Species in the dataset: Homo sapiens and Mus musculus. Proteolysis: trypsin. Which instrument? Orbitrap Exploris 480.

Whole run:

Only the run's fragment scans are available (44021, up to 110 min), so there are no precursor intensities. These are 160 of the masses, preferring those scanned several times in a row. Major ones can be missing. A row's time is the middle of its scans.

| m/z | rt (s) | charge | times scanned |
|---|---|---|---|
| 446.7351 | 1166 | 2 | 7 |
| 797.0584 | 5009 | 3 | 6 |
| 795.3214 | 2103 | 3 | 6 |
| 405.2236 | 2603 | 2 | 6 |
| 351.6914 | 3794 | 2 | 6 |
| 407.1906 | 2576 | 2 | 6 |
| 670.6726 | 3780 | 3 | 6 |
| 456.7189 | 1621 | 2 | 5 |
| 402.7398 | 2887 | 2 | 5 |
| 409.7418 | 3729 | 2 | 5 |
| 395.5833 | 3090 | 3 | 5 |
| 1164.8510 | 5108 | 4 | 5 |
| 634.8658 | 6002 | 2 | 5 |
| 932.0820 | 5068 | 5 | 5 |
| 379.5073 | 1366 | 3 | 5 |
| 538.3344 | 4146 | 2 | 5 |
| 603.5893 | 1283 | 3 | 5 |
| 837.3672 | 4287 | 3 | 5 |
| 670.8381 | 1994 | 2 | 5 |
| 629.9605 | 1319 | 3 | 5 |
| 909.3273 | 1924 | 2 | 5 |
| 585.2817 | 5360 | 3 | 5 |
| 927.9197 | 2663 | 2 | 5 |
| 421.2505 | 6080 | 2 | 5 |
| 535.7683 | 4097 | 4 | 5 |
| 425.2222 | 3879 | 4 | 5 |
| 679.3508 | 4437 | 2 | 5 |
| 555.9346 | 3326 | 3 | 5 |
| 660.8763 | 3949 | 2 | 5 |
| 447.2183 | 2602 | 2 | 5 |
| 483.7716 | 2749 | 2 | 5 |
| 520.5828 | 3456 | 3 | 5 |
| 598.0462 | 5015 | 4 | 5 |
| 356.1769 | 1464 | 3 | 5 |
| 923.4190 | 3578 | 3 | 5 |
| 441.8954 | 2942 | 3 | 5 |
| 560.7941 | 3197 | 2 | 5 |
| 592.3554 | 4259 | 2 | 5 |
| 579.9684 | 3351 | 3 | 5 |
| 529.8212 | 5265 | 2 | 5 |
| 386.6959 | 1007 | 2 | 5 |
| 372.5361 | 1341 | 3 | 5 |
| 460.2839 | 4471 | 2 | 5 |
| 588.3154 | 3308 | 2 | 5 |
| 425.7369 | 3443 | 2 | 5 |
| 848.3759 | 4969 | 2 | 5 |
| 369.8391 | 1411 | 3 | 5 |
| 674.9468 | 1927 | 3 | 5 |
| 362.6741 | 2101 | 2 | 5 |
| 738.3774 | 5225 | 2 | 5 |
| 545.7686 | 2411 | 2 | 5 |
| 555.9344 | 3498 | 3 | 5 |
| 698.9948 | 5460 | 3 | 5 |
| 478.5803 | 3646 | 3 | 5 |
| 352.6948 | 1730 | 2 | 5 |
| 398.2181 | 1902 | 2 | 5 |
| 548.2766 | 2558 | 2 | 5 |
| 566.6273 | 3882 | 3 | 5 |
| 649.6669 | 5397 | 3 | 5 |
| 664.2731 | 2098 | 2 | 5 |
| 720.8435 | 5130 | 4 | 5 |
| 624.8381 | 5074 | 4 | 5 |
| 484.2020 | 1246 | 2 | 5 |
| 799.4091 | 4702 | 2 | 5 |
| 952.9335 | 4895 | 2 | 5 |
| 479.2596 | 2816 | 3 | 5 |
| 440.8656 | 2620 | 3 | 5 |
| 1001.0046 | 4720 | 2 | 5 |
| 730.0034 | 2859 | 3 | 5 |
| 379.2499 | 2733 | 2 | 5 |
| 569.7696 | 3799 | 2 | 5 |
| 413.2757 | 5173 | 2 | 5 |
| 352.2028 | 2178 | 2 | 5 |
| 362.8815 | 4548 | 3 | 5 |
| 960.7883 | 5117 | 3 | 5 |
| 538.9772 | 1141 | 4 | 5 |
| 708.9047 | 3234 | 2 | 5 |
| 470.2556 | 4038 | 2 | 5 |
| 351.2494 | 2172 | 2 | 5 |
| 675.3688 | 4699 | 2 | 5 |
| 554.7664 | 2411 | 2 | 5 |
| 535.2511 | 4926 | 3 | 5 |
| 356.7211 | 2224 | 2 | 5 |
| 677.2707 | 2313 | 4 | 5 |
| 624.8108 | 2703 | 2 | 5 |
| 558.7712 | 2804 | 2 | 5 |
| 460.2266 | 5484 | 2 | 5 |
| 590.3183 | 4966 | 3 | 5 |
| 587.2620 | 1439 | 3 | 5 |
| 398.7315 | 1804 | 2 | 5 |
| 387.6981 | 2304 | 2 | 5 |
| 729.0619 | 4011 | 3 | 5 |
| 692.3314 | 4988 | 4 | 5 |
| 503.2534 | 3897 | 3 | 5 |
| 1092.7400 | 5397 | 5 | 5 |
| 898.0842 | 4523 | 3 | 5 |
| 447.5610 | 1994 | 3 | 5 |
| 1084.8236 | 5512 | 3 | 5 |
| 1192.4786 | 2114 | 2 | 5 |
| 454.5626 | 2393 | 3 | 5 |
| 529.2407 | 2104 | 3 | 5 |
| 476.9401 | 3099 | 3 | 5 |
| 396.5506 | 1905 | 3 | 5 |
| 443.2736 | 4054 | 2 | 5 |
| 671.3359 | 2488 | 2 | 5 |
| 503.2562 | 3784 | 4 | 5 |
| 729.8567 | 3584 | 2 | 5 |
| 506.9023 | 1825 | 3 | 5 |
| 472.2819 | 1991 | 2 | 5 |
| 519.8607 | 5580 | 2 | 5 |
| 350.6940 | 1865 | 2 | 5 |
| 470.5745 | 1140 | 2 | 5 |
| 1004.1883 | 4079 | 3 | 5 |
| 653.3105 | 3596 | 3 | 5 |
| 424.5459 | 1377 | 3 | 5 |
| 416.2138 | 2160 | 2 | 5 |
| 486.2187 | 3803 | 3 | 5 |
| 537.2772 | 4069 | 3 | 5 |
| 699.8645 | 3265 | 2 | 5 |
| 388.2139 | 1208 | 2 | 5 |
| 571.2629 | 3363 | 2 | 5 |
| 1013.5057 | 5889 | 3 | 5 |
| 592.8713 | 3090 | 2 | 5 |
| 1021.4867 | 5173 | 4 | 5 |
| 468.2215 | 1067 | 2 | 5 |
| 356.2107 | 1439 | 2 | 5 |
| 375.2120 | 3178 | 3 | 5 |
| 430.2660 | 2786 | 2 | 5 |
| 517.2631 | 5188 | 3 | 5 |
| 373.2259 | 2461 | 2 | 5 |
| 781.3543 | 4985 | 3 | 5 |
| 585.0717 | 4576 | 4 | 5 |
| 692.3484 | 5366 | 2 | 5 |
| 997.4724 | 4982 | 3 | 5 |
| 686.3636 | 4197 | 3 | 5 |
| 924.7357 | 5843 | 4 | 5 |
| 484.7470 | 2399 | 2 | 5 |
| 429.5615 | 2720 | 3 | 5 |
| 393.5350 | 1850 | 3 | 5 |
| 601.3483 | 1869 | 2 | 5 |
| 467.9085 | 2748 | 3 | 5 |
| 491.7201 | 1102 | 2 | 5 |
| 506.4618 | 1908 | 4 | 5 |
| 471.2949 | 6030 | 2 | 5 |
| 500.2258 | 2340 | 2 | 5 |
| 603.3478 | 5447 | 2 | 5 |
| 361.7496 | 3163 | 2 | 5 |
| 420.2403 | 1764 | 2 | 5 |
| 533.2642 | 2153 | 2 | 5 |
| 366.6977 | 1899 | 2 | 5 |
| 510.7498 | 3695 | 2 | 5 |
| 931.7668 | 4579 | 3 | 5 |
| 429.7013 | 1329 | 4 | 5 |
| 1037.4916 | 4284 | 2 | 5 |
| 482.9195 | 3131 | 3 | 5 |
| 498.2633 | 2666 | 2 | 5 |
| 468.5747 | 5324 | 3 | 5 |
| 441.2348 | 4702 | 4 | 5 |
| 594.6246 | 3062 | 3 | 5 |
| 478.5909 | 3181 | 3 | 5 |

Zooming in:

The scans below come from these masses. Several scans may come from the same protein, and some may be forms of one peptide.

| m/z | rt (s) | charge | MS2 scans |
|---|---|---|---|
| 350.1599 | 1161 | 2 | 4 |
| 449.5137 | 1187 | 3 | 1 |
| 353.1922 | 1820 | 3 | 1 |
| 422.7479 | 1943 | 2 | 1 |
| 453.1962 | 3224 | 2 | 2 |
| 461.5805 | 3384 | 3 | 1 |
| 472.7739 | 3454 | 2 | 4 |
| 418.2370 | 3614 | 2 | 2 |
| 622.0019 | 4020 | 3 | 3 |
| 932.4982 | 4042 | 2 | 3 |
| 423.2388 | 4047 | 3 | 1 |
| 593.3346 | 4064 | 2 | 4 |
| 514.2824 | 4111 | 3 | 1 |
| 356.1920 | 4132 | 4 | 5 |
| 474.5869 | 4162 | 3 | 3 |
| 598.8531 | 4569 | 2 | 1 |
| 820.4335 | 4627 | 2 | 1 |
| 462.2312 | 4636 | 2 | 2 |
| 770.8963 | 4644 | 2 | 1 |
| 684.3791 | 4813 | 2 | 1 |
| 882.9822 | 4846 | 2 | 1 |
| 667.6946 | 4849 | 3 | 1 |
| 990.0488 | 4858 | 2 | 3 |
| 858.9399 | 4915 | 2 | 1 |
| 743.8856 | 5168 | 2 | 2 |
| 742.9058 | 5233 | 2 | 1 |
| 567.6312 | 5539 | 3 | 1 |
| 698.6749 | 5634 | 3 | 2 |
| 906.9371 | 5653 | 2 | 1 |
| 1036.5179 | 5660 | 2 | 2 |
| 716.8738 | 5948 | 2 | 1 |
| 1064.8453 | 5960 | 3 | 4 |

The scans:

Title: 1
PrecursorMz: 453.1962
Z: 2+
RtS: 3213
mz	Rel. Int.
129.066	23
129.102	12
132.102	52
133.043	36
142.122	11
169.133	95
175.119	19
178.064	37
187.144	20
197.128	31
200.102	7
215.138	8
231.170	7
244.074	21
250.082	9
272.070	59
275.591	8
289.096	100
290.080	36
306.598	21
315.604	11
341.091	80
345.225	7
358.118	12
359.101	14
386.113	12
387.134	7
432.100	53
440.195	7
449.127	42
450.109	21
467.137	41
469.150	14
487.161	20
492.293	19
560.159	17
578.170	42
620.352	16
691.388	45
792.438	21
Peak identities:
m/z 132.102: y1
m/z 231.170: y2
m/z 290.080: b2
m/z 450.109: b3
m/z 578.170: b4
m/z 272.070: b2-18
m/z 432.100: b3-18
m/z 560.159: b4-18
m/z 449.127: internal-C(+57.02)C(+57.02)Q
m/z 133.043: immonium C(cam)
Candidates: {"EC(+57.02)C(+57.02)QPVL": "98%"}

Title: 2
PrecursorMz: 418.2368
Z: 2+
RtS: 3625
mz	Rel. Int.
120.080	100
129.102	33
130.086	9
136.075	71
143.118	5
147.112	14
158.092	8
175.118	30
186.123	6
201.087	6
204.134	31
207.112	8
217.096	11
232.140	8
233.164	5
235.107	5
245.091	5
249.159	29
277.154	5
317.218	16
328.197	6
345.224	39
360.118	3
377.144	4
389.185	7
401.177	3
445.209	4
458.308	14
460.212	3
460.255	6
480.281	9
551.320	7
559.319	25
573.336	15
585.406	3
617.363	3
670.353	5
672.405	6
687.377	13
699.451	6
Peak identities:
m/z 175.118: y1
m/z 345.224: y3
m/z 460.255: y4
m/z 559.319: y5
m/z 672.405: y6
m/z 277.154: b2
m/z 158.092: y1-17
m/z 328.197: y3-17
m/z 249.159: a2
m/z 136.075: immonium Y
Candidates: {"YIVDGLR": "99%"}

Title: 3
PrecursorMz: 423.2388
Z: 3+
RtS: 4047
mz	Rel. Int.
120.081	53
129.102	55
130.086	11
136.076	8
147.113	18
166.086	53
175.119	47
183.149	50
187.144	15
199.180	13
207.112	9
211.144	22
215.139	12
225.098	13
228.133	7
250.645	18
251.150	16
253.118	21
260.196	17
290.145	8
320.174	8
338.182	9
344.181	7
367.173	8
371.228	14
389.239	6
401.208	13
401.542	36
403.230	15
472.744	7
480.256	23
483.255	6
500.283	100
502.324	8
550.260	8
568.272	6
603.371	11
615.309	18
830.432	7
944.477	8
Peak identities:
m/z 175.119: y1
m/z 290.145: y2
m/z 403.230: y3
m/z 500.283: y4
m/z 250.645: y4^2
m/z 615.309: y5
m/z 830.432: y7
m/z 944.477: y8
m/z 472.744: y8^2
m/z 211.144: b2
m/z 483.255: y4-17
m/z 183.149: a2
Candidates: {"PLLNSKDPIDR": "99%"}

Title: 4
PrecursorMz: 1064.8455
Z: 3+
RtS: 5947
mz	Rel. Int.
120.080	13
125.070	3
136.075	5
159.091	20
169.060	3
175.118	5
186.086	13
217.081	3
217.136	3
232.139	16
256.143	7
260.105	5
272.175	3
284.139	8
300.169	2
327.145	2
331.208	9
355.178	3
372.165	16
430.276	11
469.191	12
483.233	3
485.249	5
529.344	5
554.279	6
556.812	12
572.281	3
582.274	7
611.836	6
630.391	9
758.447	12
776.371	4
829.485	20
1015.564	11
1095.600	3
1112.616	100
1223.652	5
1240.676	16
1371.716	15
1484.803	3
Peak identities:
m/z 175.118: y1
m/z 232.139: y2
m/z 331.208: y3
m/z 430.276: y4
m/z 529.344: y5
m/z 630.391: y6
m/z 758.447: y7
m/z 829.485: y8
m/z 1015.564: y9
m/z 1112.616: y10
m/z 556.812: y10^2
m/z 1240.676: y11
m/z 1371.716: y12
m/z 1484.803: y13
m/z 186.086: b2
m/z 372.165: b3
m/z 485.249: b4
m/z 572.281: b5
m/z 776.371: b7
m/z 1095.600: y10-17
m/z 1223.652: y11-17
m/z 611.836: y11-18^2
m/z 169.060: b2-17
m/z 217.081: internal-SE
m/z 256.143: internal-PW-28
m/z 260.105: internal-MQ
m/z 272.175: internal-WL-28
m/z 284.139: internal-PW
m/z 300.169: internal-WL
m/z 355.178: internal-PWA
m/z 483.233: internal-QPWA
m/z 120.080: immonium F
m/z 136.075: immonium Y
m/z 159.091: immonium W
Candidates: {"GQWLSGFFDYGSFSEIMQPWAQTVVVGR": "99%"}

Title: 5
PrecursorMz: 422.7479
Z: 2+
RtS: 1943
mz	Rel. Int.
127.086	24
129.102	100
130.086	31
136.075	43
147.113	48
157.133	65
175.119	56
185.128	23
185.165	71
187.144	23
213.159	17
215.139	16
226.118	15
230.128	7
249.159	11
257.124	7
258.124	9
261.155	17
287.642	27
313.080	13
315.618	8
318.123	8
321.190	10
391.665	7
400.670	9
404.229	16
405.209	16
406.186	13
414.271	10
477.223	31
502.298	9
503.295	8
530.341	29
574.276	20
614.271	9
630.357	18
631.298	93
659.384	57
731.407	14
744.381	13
Peak identities:
m/z 147.113: y1
m/z 261.155: y2
m/z 502.298: y5
m/z 630.357: y7
m/z 731.407: y8
m/z 215.139: b2
m/z 129.102: y1-18
m/z 130.086: y1-17
m/z 187.144: a2
Candidates: {"LTGAGALNK": "99%"}

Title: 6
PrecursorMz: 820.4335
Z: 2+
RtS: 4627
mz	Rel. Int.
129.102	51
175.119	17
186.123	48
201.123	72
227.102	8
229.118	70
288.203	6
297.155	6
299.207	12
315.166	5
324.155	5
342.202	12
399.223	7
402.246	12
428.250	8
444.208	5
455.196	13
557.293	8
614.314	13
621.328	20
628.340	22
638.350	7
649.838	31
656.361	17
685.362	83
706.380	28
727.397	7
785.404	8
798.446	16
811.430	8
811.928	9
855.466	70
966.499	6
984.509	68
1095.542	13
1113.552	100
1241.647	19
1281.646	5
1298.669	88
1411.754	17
Peak identities:
m/z 175.119: y1
m/z 288.203: y2
m/z 402.246: y3
m/z 628.340: y5
m/z 685.362: y6
m/z 798.446: y7
m/z 855.466: y8
m/z 984.509: y9
m/z 1113.552: y10
m/z 1241.647: y11
m/z 621.328: y11^2
m/z 1298.669: y12
m/z 649.838: y12^2
m/z 1411.754: y13
m/z 706.380: y13^2
m/z 229.118: b2
m/z 342.202: b3
m/z 399.223: b4
m/z 656.361: b6
m/z 785.404: b7
m/z 966.499: y9-18
m/z 1095.542: y10-18
m/z 1281.646: y12-17
m/z 638.350: b6-18
m/z 201.123: a2
m/z 811.430: prec-18^2
m/z 811.928: prec-17^2
m/z 186.123: internal-GK
m/z 227.102: internal-PE
m/z 297.155: internal-GKE-18
m/z 299.207: internal-IGK
m/z 315.166: internal-GKE
m/z 428.250: internal-IGKE
m/z 444.208: internal-GKEE
Candidates: {"DIIGKEEGIGPENLR": "99%"}

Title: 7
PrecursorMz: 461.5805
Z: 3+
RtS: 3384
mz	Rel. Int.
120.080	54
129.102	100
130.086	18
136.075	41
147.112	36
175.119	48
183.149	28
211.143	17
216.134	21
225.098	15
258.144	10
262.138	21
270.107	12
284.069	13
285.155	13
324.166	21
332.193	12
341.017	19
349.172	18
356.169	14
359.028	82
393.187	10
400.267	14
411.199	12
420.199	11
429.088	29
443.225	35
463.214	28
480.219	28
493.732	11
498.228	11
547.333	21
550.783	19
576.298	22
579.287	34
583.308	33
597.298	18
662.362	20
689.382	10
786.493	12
Peak identities:
m/z 262.138: y2
m/z 349.172: y3
m/z 463.214: y4
m/z 576.298: y5
m/z 689.382: y6
m/z 324.166: b3
m/z 411.199: b4
m/z 498.228: b5
m/z 597.298: b6
m/z 393.187: b4-18
m/z 480.219: b5-18
m/z 579.287: b6-18
Candidates: {"SVHSSVPLLNSKD": "99%"}

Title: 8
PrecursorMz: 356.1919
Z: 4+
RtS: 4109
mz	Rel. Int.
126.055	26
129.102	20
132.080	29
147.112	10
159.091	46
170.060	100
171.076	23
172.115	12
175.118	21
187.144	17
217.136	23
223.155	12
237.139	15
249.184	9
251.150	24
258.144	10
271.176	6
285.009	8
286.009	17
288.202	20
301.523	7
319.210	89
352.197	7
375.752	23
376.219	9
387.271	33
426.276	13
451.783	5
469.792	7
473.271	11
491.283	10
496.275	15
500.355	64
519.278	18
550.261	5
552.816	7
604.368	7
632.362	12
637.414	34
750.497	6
Peak identities:
m/z 147.112: y1
m/z 376.219: y3
m/z 473.271: y4
m/z 237.139: y4^2
m/z 496.275: y9^2
m/z 552.816: y10^2
m/z 129.102: y1-18
m/z 258.144: y2-17
m/z 159.091: immonium W
Candidates: {"WMLAGRPHPTQK": "90%"}

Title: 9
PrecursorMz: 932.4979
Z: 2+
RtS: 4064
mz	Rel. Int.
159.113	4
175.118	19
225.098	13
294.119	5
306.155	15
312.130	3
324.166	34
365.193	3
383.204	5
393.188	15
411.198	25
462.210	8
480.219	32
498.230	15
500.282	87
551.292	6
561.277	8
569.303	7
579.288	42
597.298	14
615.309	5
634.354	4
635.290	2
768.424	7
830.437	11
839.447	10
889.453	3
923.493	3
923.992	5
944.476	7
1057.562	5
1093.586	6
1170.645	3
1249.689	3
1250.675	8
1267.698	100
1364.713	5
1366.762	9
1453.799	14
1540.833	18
Against scan 7, the neutral mass is about 481.26 Da heavier. Shared peaks include scan 7's b3, b4, b5 and b6. Shifted by that mass: that scan's y3 to 830.437 (y7 here), y4 to 944.476 (y8 here), y5 to 1057.562 (y9 here), y6 to 1170.645 (y10 here).
Peak identities:
m/z 175.118: y1
m/z 500.282: y4
m/z 615.309: y5
m/z 830.437: y7
m/z 944.476: y8
m/z 1057.562: y9
m/z 1170.645: y10
m/z 1267.698: y11
m/z 634.354: y11^2
m/z 1366.762: y12
m/z 1453.799: y13
m/z 1540.833: y14
m/z 839.447: y15^2
m/z 324.166: b3
m/z 411.198: b4
m/z 498.230: b5
m/z 597.298: b6
m/z 1249.689: b12
m/z 1364.713: b13
m/z 1250.675: y11-17
m/z 306.155: b3-18
m/z 393.188: b4-18
m/z 480.219: b5-18
m/z 579.288: b6-18
m/z 159.113: a2
m/z 383.204: a4
m/z 569.303: a6
m/z 923.493: prec-18^2
m/z 923.992: prec-17^2
m/z 225.098: internal-HS
m/z 294.119: internal-HSS-18
m/z 312.130: internal-HSS
Candidates: {"SVHSSVPLLNSKDPIDR": "99%"}

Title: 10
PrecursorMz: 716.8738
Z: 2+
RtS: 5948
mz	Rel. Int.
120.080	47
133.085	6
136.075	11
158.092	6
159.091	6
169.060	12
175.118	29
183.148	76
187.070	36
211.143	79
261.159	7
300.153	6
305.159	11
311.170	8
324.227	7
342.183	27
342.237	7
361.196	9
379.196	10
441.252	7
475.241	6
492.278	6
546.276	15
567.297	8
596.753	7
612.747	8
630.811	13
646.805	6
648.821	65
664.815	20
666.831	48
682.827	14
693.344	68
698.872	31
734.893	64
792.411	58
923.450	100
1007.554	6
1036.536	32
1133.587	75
Peak identities:
m/z 175.118: y1
m/z 361.196: y2
m/z 475.241: y3
m/z 546.276: y4
m/z 693.344: y5
m/z 792.411: y6
m/z 923.450: y7
m/z 1036.536: y8
m/z 1133.587: y9
m/z 567.297: y9^2
m/z 187.070: b2
m/z 300.153: b3
m/z 158.092: y1-17
m/z 169.060: b2-18
m/z 379.196: b4-18
m/z 492.278: b5-18
m/z 183.148: internal-LP-28
m/z 211.143: internal-LP
m/z 324.227: internal-LPL
m/z 342.183: internal-PLM
m/z 441.252: internal-PLMV
m/z 120.080: immonium F
m/z 159.091: immonium W
Candidates: {"EGLPLMVFANWR": "99%"}

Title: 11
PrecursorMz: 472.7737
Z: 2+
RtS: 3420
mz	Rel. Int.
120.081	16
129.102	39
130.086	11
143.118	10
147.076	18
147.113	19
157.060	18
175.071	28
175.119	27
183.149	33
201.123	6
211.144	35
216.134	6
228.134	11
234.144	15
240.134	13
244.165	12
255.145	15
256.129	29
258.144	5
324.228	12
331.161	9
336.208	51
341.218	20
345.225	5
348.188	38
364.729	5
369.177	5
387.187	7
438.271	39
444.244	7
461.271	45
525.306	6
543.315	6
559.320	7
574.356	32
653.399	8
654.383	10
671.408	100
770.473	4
Peak identities:
m/z 147.113: y1
m/z 234.144: y2
m/z 348.188: y3
m/z 461.271: y4
m/z 574.356: y5
m/z 671.408: y6
m/z 336.208: y6^2
m/z 770.473: y7
m/z 175.071: b2
m/z 129.102: y1-18
m/z 130.086: y1-17
m/z 216.134: y2-18
m/z 331.161: y3-17
m/z 444.244: y4-17
m/z 653.399: y6-18
m/z 654.383: y6-17
m/z 157.060: b2-18
m/z 256.129: b3-18
m/z 147.076: a2
m/z 183.149: internal-PL-28
m/z 211.144: internal-PL
m/z 228.134: internal-LN
m/z 324.228: internal-PLL
m/z 341.218: internal-LLN
m/z 438.271: internal-PLLN
m/z 525.306: internal-PLLNS
Candidates: {"SSVPLLNSK": "99%"}

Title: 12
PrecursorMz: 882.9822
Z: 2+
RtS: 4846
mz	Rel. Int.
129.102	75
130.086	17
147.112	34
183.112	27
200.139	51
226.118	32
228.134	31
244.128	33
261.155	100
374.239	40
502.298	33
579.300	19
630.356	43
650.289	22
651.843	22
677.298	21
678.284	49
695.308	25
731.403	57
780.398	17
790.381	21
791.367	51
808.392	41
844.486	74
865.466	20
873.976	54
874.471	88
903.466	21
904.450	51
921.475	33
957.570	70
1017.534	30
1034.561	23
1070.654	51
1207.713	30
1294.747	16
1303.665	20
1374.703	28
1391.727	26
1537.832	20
Peak identities:
m/z 147.112: y1
m/z 261.155: y2
m/z 374.239: y3
m/z 502.298: y5
m/z 630.356: y7
m/z 731.403: y8
m/z 844.486: y9
m/z 957.570: y10
m/z 1070.654: y11
m/z 1207.713: y12
m/z 1294.747: y13
m/z 1537.832: y15
m/z 228.134: b2
m/z 695.308: b6
m/z 808.392: b7
m/z 921.475: b8
m/z 1034.561: b9
m/z 1391.727: b14
m/z 129.102: y1-18
m/z 130.086: y1-17
m/z 244.128: y2-17
m/z 677.298: b6-18
m/z 678.284: b6-17
m/z 790.381: b7-18
m/z 791.367: b7-17
m/z 903.466: b8-18
m/z 904.450: b8-17
m/z 1017.534: b9-17
m/z 1303.665: b13-17
m/z 651.843: b13-18^2
m/z 1374.703: b14-17
m/z 200.139: a2
m/z 780.398: a7
m/z 873.976: prec-18^2
m/z 874.471: prec-17^2
Candidates: {"QVENSHLILTGAGALNK": "50%", "QVENSHIILTGAGALNK": "50%"}
I/L variants: identical fragment masses.

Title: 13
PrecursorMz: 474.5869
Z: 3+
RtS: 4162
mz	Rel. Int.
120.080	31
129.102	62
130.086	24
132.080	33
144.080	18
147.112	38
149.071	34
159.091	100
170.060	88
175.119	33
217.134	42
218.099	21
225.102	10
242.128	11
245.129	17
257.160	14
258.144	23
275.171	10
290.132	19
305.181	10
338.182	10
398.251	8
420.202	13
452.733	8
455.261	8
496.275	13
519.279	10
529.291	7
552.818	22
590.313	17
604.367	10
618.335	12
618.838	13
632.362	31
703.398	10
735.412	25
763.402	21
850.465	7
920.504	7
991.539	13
Same neutral mass as scan 8, at another charge. Shared peaks include scan 8's y1, y9^2 and y10^2.
Peak identities:
m/z 147.112: y1
m/z 275.171: y2
m/z 920.504: y8
m/z 991.539: y9
m/z 496.275: y9^2
m/z 552.818: y10^2
m/z 618.335: y11^2
m/z 129.102: y1-18
m/z 130.086: y1-17
m/z 257.160: y2-18
m/z 258.144: y2-17
m/z 455.261: y4-18
m/z 290.132: a2
m/z 398.251: internal-LAGR
m/z 159.091: immonium W
m/z 618.838: y11^2 isotope
Candidates: {"WMLAGRPHPTQK": "99%"}

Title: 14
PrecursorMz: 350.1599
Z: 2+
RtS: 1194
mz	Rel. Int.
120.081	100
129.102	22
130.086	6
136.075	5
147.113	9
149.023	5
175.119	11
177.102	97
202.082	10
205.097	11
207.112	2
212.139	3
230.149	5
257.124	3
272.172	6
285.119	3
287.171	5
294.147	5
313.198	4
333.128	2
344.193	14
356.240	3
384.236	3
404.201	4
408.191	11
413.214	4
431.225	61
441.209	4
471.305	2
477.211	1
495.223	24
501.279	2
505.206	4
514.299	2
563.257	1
Peak identities:
m/z 147.113: y1
m/z 294.147: y2
m/z 408.191: y4
m/z 495.223: y5
m/z 205.097: b2
m/z 129.102: y1-18
m/z 130.086: y1-17
m/z 230.149: y2-64
m/z 287.171: y3-64
m/z 344.193: y4-64
m/z 431.225: y5-64
m/z 477.211: y5-18
m/z 177.102: a2
m/z 202.082: internal-SGG
m/z 120.081: immonium F
Candidates: {"GFSGGM(+15.99)K": "95%"}

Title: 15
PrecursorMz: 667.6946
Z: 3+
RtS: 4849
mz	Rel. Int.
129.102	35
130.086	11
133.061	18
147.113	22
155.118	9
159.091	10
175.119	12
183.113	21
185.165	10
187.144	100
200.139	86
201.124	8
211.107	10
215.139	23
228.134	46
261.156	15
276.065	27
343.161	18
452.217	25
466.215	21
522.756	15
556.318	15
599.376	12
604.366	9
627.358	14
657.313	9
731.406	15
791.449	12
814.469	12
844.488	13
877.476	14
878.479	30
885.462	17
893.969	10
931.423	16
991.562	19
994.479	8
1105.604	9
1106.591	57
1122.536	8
Peak identities:
m/z 147.113: y1
m/z 261.156: y2
m/z 731.406: y8
m/z 844.488: y9
m/z 604.366: y12^2
m/z 893.969: y17^2
m/z 215.139: b2
m/z 931.423: b8
m/z 466.215: b8^2
m/z 522.756: b9^2
m/z 129.102: y1-18
m/z 130.086: y1-17
m/z 885.462: y17-17^2
m/z 187.144: a2
Candidates: {"TIQVENSHLILTGAGALNK and a sodium ion in place of a proton (+21.982 Da), position not fixed by the fragments": "40%", "something else": "60%"}

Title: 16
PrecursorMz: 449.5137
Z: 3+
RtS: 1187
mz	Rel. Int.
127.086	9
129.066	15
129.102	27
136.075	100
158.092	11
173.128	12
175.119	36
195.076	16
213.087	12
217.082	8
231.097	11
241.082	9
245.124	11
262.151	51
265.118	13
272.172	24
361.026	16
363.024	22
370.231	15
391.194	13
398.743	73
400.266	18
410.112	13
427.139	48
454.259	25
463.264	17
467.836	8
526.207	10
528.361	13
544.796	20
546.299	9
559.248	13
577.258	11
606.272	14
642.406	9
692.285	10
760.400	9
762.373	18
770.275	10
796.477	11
Peak identities:
m/z 175.119: y1
m/z 262.151: y2
m/z 391.194: y3
m/z 577.258: y5
m/z 692.285: y6
m/z 427.139: b3
m/z 526.207: b4
m/z 770.275: b6
m/z 158.092: y1-17
m/z 245.124: y2-17
m/z 559.248: y5-18
Candidates: {"C(+57.02)EHVEDEGESR": "99%"}

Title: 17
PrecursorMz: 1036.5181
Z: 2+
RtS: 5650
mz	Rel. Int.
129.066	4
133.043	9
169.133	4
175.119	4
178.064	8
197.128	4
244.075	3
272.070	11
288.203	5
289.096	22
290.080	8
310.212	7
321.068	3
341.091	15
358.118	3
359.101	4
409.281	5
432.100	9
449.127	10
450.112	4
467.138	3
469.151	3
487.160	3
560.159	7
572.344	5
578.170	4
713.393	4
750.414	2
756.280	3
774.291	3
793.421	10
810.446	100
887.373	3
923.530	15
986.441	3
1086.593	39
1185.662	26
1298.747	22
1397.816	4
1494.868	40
Compared with scan 1, the neutral mass is about 1166.64 Da heavier. Recurring here: that scan's b2, b3 and b4. Moved by the same mass: scan 1's y1 to 1298.747 (y11 here), y2 to 1397.816 (y12 here).
Peak identities:
m/z 175.119: y1
m/z 288.203: y2
m/z 713.393: y6
m/z 810.446: y7
m/z 923.530: y8
m/z 1086.593: y9
m/z 1185.662: y10
m/z 1298.747: y11
m/z 1397.816: y12
m/z 1494.868: y13
m/z 290.080: b2
m/z 450.112: b3
m/z 578.170: b4
m/z 774.291: b6
m/z 887.373: b7
m/z 986.441: b8
m/z 793.421: y7-17
m/z 272.070: b2-18
m/z 432.100: b3-18
m/z 560.159: b4-18
m/z 756.280: b6-18
m/z 169.133: internal-PV-28
m/z 197.128: internal-PV
m/z 289.096: internal-C(+57.02)Q
m/z 310.212: internal-PVL
m/z 321.068: internal-C(+57.02)C(+57.02)
m/z 409.281: internal-PVLV
m/z 449.127: internal-C(+57.02)C(+57.02)Q
m/z 572.344: internal-PVLVY
m/z 133.043: immonium C(cam)
Candidates: {"EC(+57.02)C(+57.02)QPVLVYIPPQAELR": "99%"}

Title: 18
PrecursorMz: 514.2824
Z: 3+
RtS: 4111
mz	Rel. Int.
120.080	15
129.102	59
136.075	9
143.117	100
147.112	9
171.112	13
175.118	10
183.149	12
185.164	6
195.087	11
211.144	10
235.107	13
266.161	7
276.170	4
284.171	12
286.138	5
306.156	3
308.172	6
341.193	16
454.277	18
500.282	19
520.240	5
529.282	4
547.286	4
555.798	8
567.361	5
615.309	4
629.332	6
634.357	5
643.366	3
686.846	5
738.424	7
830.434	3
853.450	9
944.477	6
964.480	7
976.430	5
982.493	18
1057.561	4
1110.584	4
Compared with scan 3, this peptide measures about 273.13 Da heavier. Recurring here: scan 3's y1, y4, y5, y7 and y8.
Peak identities:
m/z 175.118: y1
m/z 500.282: y4
m/z 615.309: y5
m/z 830.434: y7
m/z 944.477: y8
m/z 1057.561: y9
m/z 529.282: y9^2
m/z 634.357: y11^2
Candidates: {"SSVPLLNSKDPIDR": "90%"}

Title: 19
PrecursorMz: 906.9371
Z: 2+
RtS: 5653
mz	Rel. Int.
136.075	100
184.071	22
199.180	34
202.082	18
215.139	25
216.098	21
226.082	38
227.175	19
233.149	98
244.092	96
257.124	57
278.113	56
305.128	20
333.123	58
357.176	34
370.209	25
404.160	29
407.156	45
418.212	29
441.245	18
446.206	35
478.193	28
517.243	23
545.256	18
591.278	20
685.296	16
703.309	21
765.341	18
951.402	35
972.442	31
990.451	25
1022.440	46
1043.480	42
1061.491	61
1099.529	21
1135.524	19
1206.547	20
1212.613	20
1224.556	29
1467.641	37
Peak identities:
m/z 233.149: y2
m/z 202.082: b3
m/z 333.123: b4
m/z 446.206: b5
m/z 517.243: b6
m/z 703.309: b8
m/z 990.451: b11
m/z 1061.491: b12
m/z 1224.556: b13
m/z 1467.641: b15
m/z 215.139: y2-18
m/z 184.071: b3-18
m/z 685.296: b8-18
m/z 972.442: b11-18
m/z 1043.480: b12-18
m/z 1206.547: b13-18
m/z 305.128: a4
m/z 418.212: a5
m/z 199.180: internal-II-28
m/z 216.098: internal-NE-28
m/z 226.082: internal-NE-18
m/z 227.175: internal-II
m/z 244.092: internal-NE
m/z 278.113: internal-YN
m/z 357.176: internal-NEI
m/z 407.156: internal-YNE
m/z 478.193: internal-AYNE
m/z 136.075: immonium Y
Candidates: {"GSGMIAGESSLAYNEIIT": "99%"}

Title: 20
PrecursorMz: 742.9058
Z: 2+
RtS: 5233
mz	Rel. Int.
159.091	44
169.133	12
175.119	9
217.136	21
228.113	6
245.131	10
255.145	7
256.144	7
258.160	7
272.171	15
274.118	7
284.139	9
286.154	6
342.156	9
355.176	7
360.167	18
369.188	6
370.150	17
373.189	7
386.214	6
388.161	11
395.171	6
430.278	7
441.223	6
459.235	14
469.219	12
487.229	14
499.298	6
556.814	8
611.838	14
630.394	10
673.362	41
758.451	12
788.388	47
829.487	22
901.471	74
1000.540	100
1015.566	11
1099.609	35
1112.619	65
Relative to scan 4, the neutral mass is about 1707.72 Da lighter. Shared peaks include that scan's y1, y4, y6, y7, y8, y9, y10 and y10^2.
Peak identities:
m/z 175.119: y1
m/z 430.278: y4
m/z 630.394: y6
m/z 758.451: y7
m/z 829.487: y8
m/z 1015.566: y9
m/z 1112.619: y10
m/z 556.814: y10^2
m/z 245.131: b2
m/z 373.189: b3
m/z 611.838: y11-18^2
m/z 355.176: b3-18
m/z 217.136: a2
m/z 487.229: internal-WAQT
m/z 159.091: immonium W
Candidates: {"IMQPWAQTVVVGR": "99%"}

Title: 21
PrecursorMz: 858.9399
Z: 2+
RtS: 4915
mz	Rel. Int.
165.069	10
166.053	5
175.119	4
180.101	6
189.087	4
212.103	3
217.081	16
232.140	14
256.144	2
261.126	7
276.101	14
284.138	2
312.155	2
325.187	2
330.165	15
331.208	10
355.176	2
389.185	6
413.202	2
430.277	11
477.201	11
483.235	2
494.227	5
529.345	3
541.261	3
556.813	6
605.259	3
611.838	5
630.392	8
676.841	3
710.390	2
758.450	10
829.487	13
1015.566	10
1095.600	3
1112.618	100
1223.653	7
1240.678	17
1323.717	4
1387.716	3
Compared with scan 20, this peptide measures about 232.07 Da heavier. The peaks in common include that scan's y1, y4, y6, y7, y8, y9, y10 and y10^2. Shifted by that mass: that scan's b2 to 477.201 (b4 here), b3 to 605.259 (b5 here).
Peak identities:
m/z 175.119: y1
m/z 232.140: y2
m/z 331.208: y3
m/z 430.277: y4
m/z 529.345: y5
m/z 630.392: y6
m/z 758.450: y7
m/z 829.487: y8
m/z 1015.566: y9
m/z 1112.618: y10
m/z 556.813: y10^2
m/z 1240.678: y11
m/z 1387.716: y12
m/z 217.081: b2
m/z 330.165: b3
m/z 477.201: b4
m/z 605.259: b5
m/z 1095.600: y10-17
m/z 1223.653: y11-17
m/z 611.838: y11-18^2
m/z 1323.717: y12-64
m/z 312.155: b3-18
m/z 413.202: b4-64
m/z 541.261: b5-64
m/z 189.087: a2
m/z 256.144: internal-PW-28
m/z 261.126: internal-IM(+15.99)
m/z 276.101: internal-M(+15.99)Q
m/z 284.138: internal-PW
m/z 355.176: internal-PWA
m/z 389.185: internal-IM(+15.99)Q
m/z 483.235: internal-QPWA
Candidates: {"SEIM(+15.99)QPWAQTVVVGR": "99%"}

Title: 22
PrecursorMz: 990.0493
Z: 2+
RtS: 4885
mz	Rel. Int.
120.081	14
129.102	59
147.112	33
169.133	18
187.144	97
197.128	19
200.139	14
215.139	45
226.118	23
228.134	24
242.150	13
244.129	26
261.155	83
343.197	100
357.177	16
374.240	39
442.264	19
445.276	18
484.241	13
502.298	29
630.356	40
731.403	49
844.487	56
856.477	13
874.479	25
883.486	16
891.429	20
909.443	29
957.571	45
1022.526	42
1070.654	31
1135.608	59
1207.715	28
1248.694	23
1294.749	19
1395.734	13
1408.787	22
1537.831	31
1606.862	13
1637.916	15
Compared with scan 5, this peptide measures about 1134.60 Da heavier. The peaks in common include that scan's y1, y2, y5, y7 and y8.
Peak identities:
m/z 147.112: y1
m/z 261.155: y2
m/z 374.240: y3
m/z 445.276: y4
m/z 502.298: y5
m/z 630.356: y7
m/z 731.403: y8
m/z 844.487: y9
m/z 957.571: y10
m/z 1070.654: y11
m/z 1207.715: y12
m/z 1294.749: y13
m/z 1408.787: y14
m/z 1537.831: y15
m/z 215.139: b2
m/z 343.197: b3
m/z 442.264: b4
m/z 909.443: b8
m/z 1022.526: b9
m/z 1135.608: b10
m/z 1248.694: b11
m/z 129.102: y1-18
m/z 244.129: y2-17
m/z 197.128: b2-18
m/z 891.429: b8-18
m/z 187.144: a2
m/z 200.139: internal-QV-28
m/z 228.134: internal-QV
m/z 242.150: internal-IQ
m/z 357.177: internal-QVE
Candidates: {"TIQVENSHLILTGAGALNK": "99%"}

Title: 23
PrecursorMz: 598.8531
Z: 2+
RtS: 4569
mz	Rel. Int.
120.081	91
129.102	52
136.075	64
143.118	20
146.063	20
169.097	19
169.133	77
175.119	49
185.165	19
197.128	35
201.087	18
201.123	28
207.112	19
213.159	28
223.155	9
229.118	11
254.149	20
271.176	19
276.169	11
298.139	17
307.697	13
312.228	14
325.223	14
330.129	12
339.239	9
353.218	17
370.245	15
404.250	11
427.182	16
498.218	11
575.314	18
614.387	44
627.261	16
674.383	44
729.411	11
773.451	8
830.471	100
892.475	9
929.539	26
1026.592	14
Peak identities:
m/z 175.119: y1
m/z 276.169: y2
m/z 575.314: y5
m/z 674.383: y6
m/z 773.451: y7
m/z 830.471: y8
m/z 929.539: y9
m/z 1026.592: y10
m/z 143.118: a2
m/z 254.149: internal-PVG
m/z 353.218: internal-PVGV
Candidates: {"GIPVGVVAVETR": "99%"}

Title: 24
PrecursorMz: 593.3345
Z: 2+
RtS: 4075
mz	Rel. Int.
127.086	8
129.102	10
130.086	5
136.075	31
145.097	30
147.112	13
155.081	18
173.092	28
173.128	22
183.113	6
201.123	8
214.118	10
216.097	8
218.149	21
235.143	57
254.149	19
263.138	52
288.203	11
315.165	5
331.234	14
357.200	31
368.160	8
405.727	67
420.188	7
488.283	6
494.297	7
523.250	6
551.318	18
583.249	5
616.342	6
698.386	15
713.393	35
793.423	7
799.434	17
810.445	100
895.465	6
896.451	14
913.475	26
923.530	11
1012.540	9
Relative to scan 17, this peptide measures about 886.37 Da lighter. Shared peaks include scan 17's y2, y6, y7 and y8.
Peak identities:
m/z 288.203: y2
m/z 488.283: y4
m/z 616.342: y5
m/z 713.393: y6
m/z 357.200: y6^2
m/z 810.445: y7
m/z 405.727: y7^2
m/z 923.530: y8
m/z 263.138: b2
m/z 698.386: b6
m/z 793.423: y7-17
m/z 235.143: a2
m/z 523.250: internal-PPQAE
m/z 136.075: immonium Y
Candidates: {"VYIPPQAELR": "99%"}

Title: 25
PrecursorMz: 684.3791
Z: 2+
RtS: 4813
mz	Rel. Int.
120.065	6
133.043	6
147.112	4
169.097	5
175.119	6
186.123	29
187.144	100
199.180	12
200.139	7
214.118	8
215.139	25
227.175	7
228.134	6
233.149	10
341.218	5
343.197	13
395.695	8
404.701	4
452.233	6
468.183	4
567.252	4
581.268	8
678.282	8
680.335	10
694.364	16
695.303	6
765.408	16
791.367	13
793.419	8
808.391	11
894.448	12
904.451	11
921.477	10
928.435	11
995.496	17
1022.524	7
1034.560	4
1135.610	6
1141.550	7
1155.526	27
Relative to scan 22, this peptide measures about 611.34 Da lighter. The peaks in common include that scan's b2, b3, b9 and b10. Moved by the same mass: that scan's y8 to 120.065 (y1 here), y9 to 233.149 (y2 here).
Peak identities:
m/z 120.065: y1
m/z 233.149: y2
m/z 215.139: b2
m/z 343.197: b3
m/z 1022.524: b9
m/z 1135.610: b10
m/z 187.144: a2
m/z 341.218: internal-IQV
m/z 468.183: internal-ENSH
Candidates: {"TIQVENSHLILT": "70%", "something else": "30%"}

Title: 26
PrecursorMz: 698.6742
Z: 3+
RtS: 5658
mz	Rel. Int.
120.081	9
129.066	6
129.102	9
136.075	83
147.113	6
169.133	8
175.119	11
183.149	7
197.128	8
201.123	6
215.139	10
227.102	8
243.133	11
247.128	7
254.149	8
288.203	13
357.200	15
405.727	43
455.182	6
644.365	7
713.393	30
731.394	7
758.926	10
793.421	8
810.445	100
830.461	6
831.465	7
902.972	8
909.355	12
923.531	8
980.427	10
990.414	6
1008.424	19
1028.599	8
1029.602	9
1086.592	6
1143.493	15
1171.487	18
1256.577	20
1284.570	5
Peak identities: no assignments
Candidates: unidentified

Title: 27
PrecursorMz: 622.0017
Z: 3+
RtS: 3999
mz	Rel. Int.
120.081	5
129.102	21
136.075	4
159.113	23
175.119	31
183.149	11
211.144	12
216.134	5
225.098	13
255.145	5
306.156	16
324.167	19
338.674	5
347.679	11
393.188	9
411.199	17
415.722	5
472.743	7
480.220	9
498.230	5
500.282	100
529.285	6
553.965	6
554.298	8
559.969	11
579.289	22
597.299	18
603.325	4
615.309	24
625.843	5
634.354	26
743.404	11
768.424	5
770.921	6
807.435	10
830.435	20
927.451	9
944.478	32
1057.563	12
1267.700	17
Same neutral mass as scan 9, in a different charge state. Shared peaks include that scan's y1, y4, y5, y7, y8, y9, y11 and y11^2.
Peak identities:
m/z 175.119: y1
m/z 500.282: y4
m/z 615.309: y5
m/z 743.404: y6
m/z 830.435: y7
m/z 415.722: y7^2
m/z 944.478: y8
m/z 472.743: y8^2
m/z 1057.563: y9
m/z 529.285: y9^2
m/z 1267.700: y11
m/z 634.354: y11^2
m/z 770.921: y14^2
m/z 559.969: y15^3
m/z 324.167: b3
m/z 411.199: b4
m/z 498.230: b5
m/z 597.299: b6
m/z 347.679: b7^2
m/z 807.435: b8
m/z 927.451: y8-17
m/z 625.843: y11-17^2
m/z 306.156: b3-18
m/z 393.188: b4-18
m/z 480.220: b5-18
m/z 579.289: b6-18
m/z 338.674: b7-18^2
m/z 159.113: a2
m/z 183.149: internal-PL-28
m/z 211.144: internal-PL
m/z 216.134: internal-SK
m/z 225.098: internal-HS
Candidates: {"SVHSSVPLLNSKDPIDR": "99%"}

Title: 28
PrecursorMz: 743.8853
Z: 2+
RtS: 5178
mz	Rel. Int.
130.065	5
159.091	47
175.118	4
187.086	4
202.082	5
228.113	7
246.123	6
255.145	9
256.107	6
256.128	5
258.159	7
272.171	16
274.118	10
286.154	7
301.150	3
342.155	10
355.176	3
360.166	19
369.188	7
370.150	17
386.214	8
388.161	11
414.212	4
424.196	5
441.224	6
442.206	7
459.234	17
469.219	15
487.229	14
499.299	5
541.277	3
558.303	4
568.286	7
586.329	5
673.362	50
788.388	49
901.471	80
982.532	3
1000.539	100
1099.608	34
Peak identities:
m/z 175.118: y1
m/z 272.171: y2
m/z 386.214: y3
m/z 499.299: y4
m/z 586.329: y5
m/z 673.362: y6
m/z 788.388: y7
m/z 901.471: y8
m/z 1000.539: y9
m/z 1099.608: y10
m/z 202.082: b3
m/z 388.161: b4
m/z 487.229: b5
m/z 255.145: y2-17
m/z 369.188: y3-17
m/z 982.532: y9-18
m/z 370.150: b4-18
m/z 469.219: b5-18
m/z 568.286: b6-18
m/z 360.166: a4
m/z 459.234: a5
m/z 246.123: internal-SW-28
m/z 256.107: internal-SW-18
m/z 258.159: internal-WV-28
m/z 274.118: internal-SW
m/z 286.154: internal-WV
m/z 159.091: immonium W
Candidates: {"GGSWVVIDSSINPR": "99%"}

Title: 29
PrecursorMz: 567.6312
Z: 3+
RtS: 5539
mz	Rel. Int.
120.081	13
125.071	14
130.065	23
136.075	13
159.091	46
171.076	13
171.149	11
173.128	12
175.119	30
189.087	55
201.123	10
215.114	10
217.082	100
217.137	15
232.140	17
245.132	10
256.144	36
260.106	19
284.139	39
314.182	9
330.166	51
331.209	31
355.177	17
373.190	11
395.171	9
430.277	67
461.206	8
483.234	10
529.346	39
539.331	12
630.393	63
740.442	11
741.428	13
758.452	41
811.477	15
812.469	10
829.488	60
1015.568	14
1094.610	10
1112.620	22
Against scan 21, this peptide measures about 15.99 Da lighter. Shared peaks include that scan's y3, y4, y5, y6, y7, y8, y9 and y10. Moved by the same mass: scan 21's b4 to 461.206.
Peak identities:
m/z 175.119: y1
m/z 232.140: y2
m/z 331.209: y3
m/z 430.277: y4
m/z 529.346: y5
m/z 630.393: y6
m/z 758.452: y7
m/z 829.488: y8
m/z 1015.568: y9
m/z 1112.620: y10
m/z 217.082: b2
m/z 330.166: b3
m/z 461.206: b4
m/z 215.114: y2-17
m/z 314.182: y3-17
m/z 740.442: y7-18
m/z 741.428: y7-17
m/z 811.477: y8-18
m/z 812.469: y8-17
m/z 1094.610: y10-18
m/z 189.087: a2
m/z 173.128: internal-TV-28
m/z 201.123: internal-TV
m/z 217.137: internal-IM-28
m/z 245.132: internal-IM
m/z 256.144: internal-PW-28
m/z 260.106: internal-MQ
m/z 284.139: internal-PW
m/z 355.177: internal-PWA
m/z 373.190: internal-IMQ
m/z 483.234: internal-QPWA
m/z 159.091: immonium W
Candidates: {"SEIMQPWAQTVVVGR": "99%"}

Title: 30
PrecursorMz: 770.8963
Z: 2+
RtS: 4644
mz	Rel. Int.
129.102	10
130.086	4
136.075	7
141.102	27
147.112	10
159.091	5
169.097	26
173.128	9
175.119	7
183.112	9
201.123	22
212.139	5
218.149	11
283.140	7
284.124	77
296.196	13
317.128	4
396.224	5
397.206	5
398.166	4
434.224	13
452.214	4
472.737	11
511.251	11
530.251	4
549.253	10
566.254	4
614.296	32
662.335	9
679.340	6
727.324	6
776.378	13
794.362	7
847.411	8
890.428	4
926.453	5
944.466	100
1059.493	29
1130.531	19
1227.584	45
Peak identities:
m/z 147.112: y1
m/z 218.149: y2
m/z 434.224: y4
m/z 549.253: y5
m/z 662.335: y6
m/z 776.378: y7
m/z 847.411: y8
m/z 944.466: y9
m/z 472.737: y9^2
m/z 1059.493: y10
m/z 530.251: y10^2
m/z 1130.531: y11
m/z 1227.584: y12
m/z 614.296: y12^2
m/z 201.123: b2
m/z 129.102: y1-18
m/z 130.086: y1-17
m/z 926.453: y9-18
m/z 183.112: b2-18
m/z 296.196: b3-18
m/z 173.128: a2
m/z 141.102: internal-PA-28
m/z 169.097: internal-PA
m/z 283.140: internal-PAN
m/z 284.124: internal-PAD
m/z 396.224: internal-PANL
m/z 397.206: internal-IPAD
m/z 398.166: internal-DPAN
m/z 452.214: internal-PADPA
m/z 511.251: internal-PANLD
m/z 566.254: internal-PADPAN
Candidates: {"LSIPADPANLDSEAK": "99%"}

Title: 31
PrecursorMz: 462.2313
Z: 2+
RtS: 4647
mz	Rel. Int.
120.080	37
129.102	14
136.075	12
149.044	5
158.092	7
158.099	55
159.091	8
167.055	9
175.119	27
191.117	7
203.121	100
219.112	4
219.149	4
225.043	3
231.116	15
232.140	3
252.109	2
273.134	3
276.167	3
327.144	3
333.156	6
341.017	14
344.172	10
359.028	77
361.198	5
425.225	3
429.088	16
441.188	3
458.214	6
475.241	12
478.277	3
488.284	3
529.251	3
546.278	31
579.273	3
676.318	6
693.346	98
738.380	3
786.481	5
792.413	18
Compared with scan 10, the neutral mass is about 509.28 Da lighter. Shared peaks include that scan's y1, y2, y3, y4, y5 and y6.
Peak identities:
m/z 175.119: y1
m/z 361.198: y2
m/z 475.241: y3
m/z 546.278: y4
m/z 693.346: y5
m/z 792.413: y6
m/z 231.116: b2
m/z 158.092: y1-17
m/z 344.172: y2-17
m/z 458.214: y3-17
m/z 529.251: y4-17
m/z 676.318: y5-17
m/z 203.121: a2
m/z 191.117: internal-FA-28
m/z 219.112: internal-FA
m/z 333.156: internal-FAN
m/z 120.080: immonium F
m/z 159.091: immonium W
Candidates: {"MVFANWR": "99%"}

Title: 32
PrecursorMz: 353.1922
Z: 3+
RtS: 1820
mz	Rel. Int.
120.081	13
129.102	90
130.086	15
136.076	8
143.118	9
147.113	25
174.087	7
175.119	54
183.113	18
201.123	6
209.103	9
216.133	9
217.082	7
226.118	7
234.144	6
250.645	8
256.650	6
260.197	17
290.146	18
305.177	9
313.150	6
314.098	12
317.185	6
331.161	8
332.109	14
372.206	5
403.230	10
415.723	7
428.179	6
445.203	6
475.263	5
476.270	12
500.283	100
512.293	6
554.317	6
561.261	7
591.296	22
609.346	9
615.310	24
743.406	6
Relative to scan 3, this peptide measures about 210.14 Da lighter. Recurring here: scan 3's y1, y2, y3, y4, y4^2 and y5.
Peak identities:
m/z 175.119: y1
m/z 290.146: y2
m/z 403.230: y3
m/z 500.283: y4
m/z 250.645: y4^2
m/z 615.310: y5
m/z 743.406: y6
m/z 372.206: y6^2
m/z 415.723: y7^2
m/z 313.150: internal-SKD-18
m/z 331.161: internal-SKD
m/z 445.203: internal-NSKD
Candidates: {"LNSKDPIDR": "99%"}

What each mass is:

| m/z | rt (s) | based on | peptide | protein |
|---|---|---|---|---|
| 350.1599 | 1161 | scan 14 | GFSGGM(+15.99)K | ACACA (or a close relative) |
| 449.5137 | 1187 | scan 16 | C(+57.02)EHVEDEGESR | ACACA |
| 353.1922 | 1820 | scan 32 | LNSKDPIDR | ACACA |
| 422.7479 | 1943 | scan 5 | LTGAGALNK | ACACA (or a close relative) |
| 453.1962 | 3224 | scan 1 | EC(+57.02)C(+57.02)QPVL | ACACA |
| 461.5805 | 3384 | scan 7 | SVHSSVPLLNSKD | ACACA |
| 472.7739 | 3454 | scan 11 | SSVPLLNSK | ACACA |
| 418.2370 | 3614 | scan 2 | YIVDGLR | ACACA (or a close relative) |
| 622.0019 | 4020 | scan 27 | SVHSSVPLLNSKDPIDR | ACACA |
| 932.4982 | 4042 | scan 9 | SVHSSVPLLNSKDPIDR | ACACA |
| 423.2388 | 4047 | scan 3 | PLLNSKDPIDR | ACACA |
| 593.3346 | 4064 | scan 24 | VYIPPQAELR | ACACA |
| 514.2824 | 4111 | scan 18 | SSVPLLNSKDPIDR | ACACA |
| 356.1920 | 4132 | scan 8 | WMLAGRPHPTQK | ACACA |
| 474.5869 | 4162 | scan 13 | WMLAGRPHPTQK | ACACA |
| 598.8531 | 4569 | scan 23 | GIPVGVVAVETR | ACACA |
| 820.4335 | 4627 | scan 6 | DIIGKEEGIGPENLR | ACACA |
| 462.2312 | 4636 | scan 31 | MVFANWR | ACACA |
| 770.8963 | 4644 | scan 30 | LSIPADPANLDSEAK | ACACA |
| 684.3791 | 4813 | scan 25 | TIQVENSHLILT (uncertain) | ACACA, if the peptide is right |
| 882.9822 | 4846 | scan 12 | QVENSHLILTGAGALNK (I or L uncertain) | ACACA (or a close relative) |
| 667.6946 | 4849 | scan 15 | TIQVENSHLILTGAGALNK plus a sodium ion in place of a proton (+21.982 Da), site not determined (only a guess) | ACACA, if the peptide is right |
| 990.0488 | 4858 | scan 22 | TIQVENSHLILTGAGALNK | ACACA |
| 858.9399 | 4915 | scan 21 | SEIM(+15.99)QPWAQTVVVGR | ACACA |
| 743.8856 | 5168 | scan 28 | GGSWVVIDSSINPR | ACACA |
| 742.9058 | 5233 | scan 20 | IMQPWAQTVVVGR | ACACA |
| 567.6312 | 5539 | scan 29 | SEIMQPWAQTVVVGR | ACACA |
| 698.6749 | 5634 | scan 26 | unassigned | - |
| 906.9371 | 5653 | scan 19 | GSGMIAGESSLAYNEIIT | ACACA |
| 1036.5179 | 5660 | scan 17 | EC(+57.02)C(+57.02)QPVLVYIPPQAELR | ACACA |
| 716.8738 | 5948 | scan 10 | EGLPLMVFANWR | ACACA |
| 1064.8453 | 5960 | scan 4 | GQWLSGFFDYGSFSEIMQPWAQTVVVGR | ACACA |

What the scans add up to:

- Scans 1, 2, 3, 4, 5, 6, 7, 8, 9, 10, 11, 12, 13, 14, 16, 17, 18, 19, 20, 21, 22, 23, 24, 27, 28, 29, 30, 31 and 32: 26 peptides of Acetyl-CoA carboxylase 1 (ACACA, Q13085). These scans cover residues 1769-1779, 1784-1816, 1838-1856, 1905-1921, 1936-1975, 1980-1991, 1995-2009, 2036-2054 and 2066-2103 of its 2346 residues. 4 of the peptides could also come from a close relative. Scans 15 and 25 may belong here too.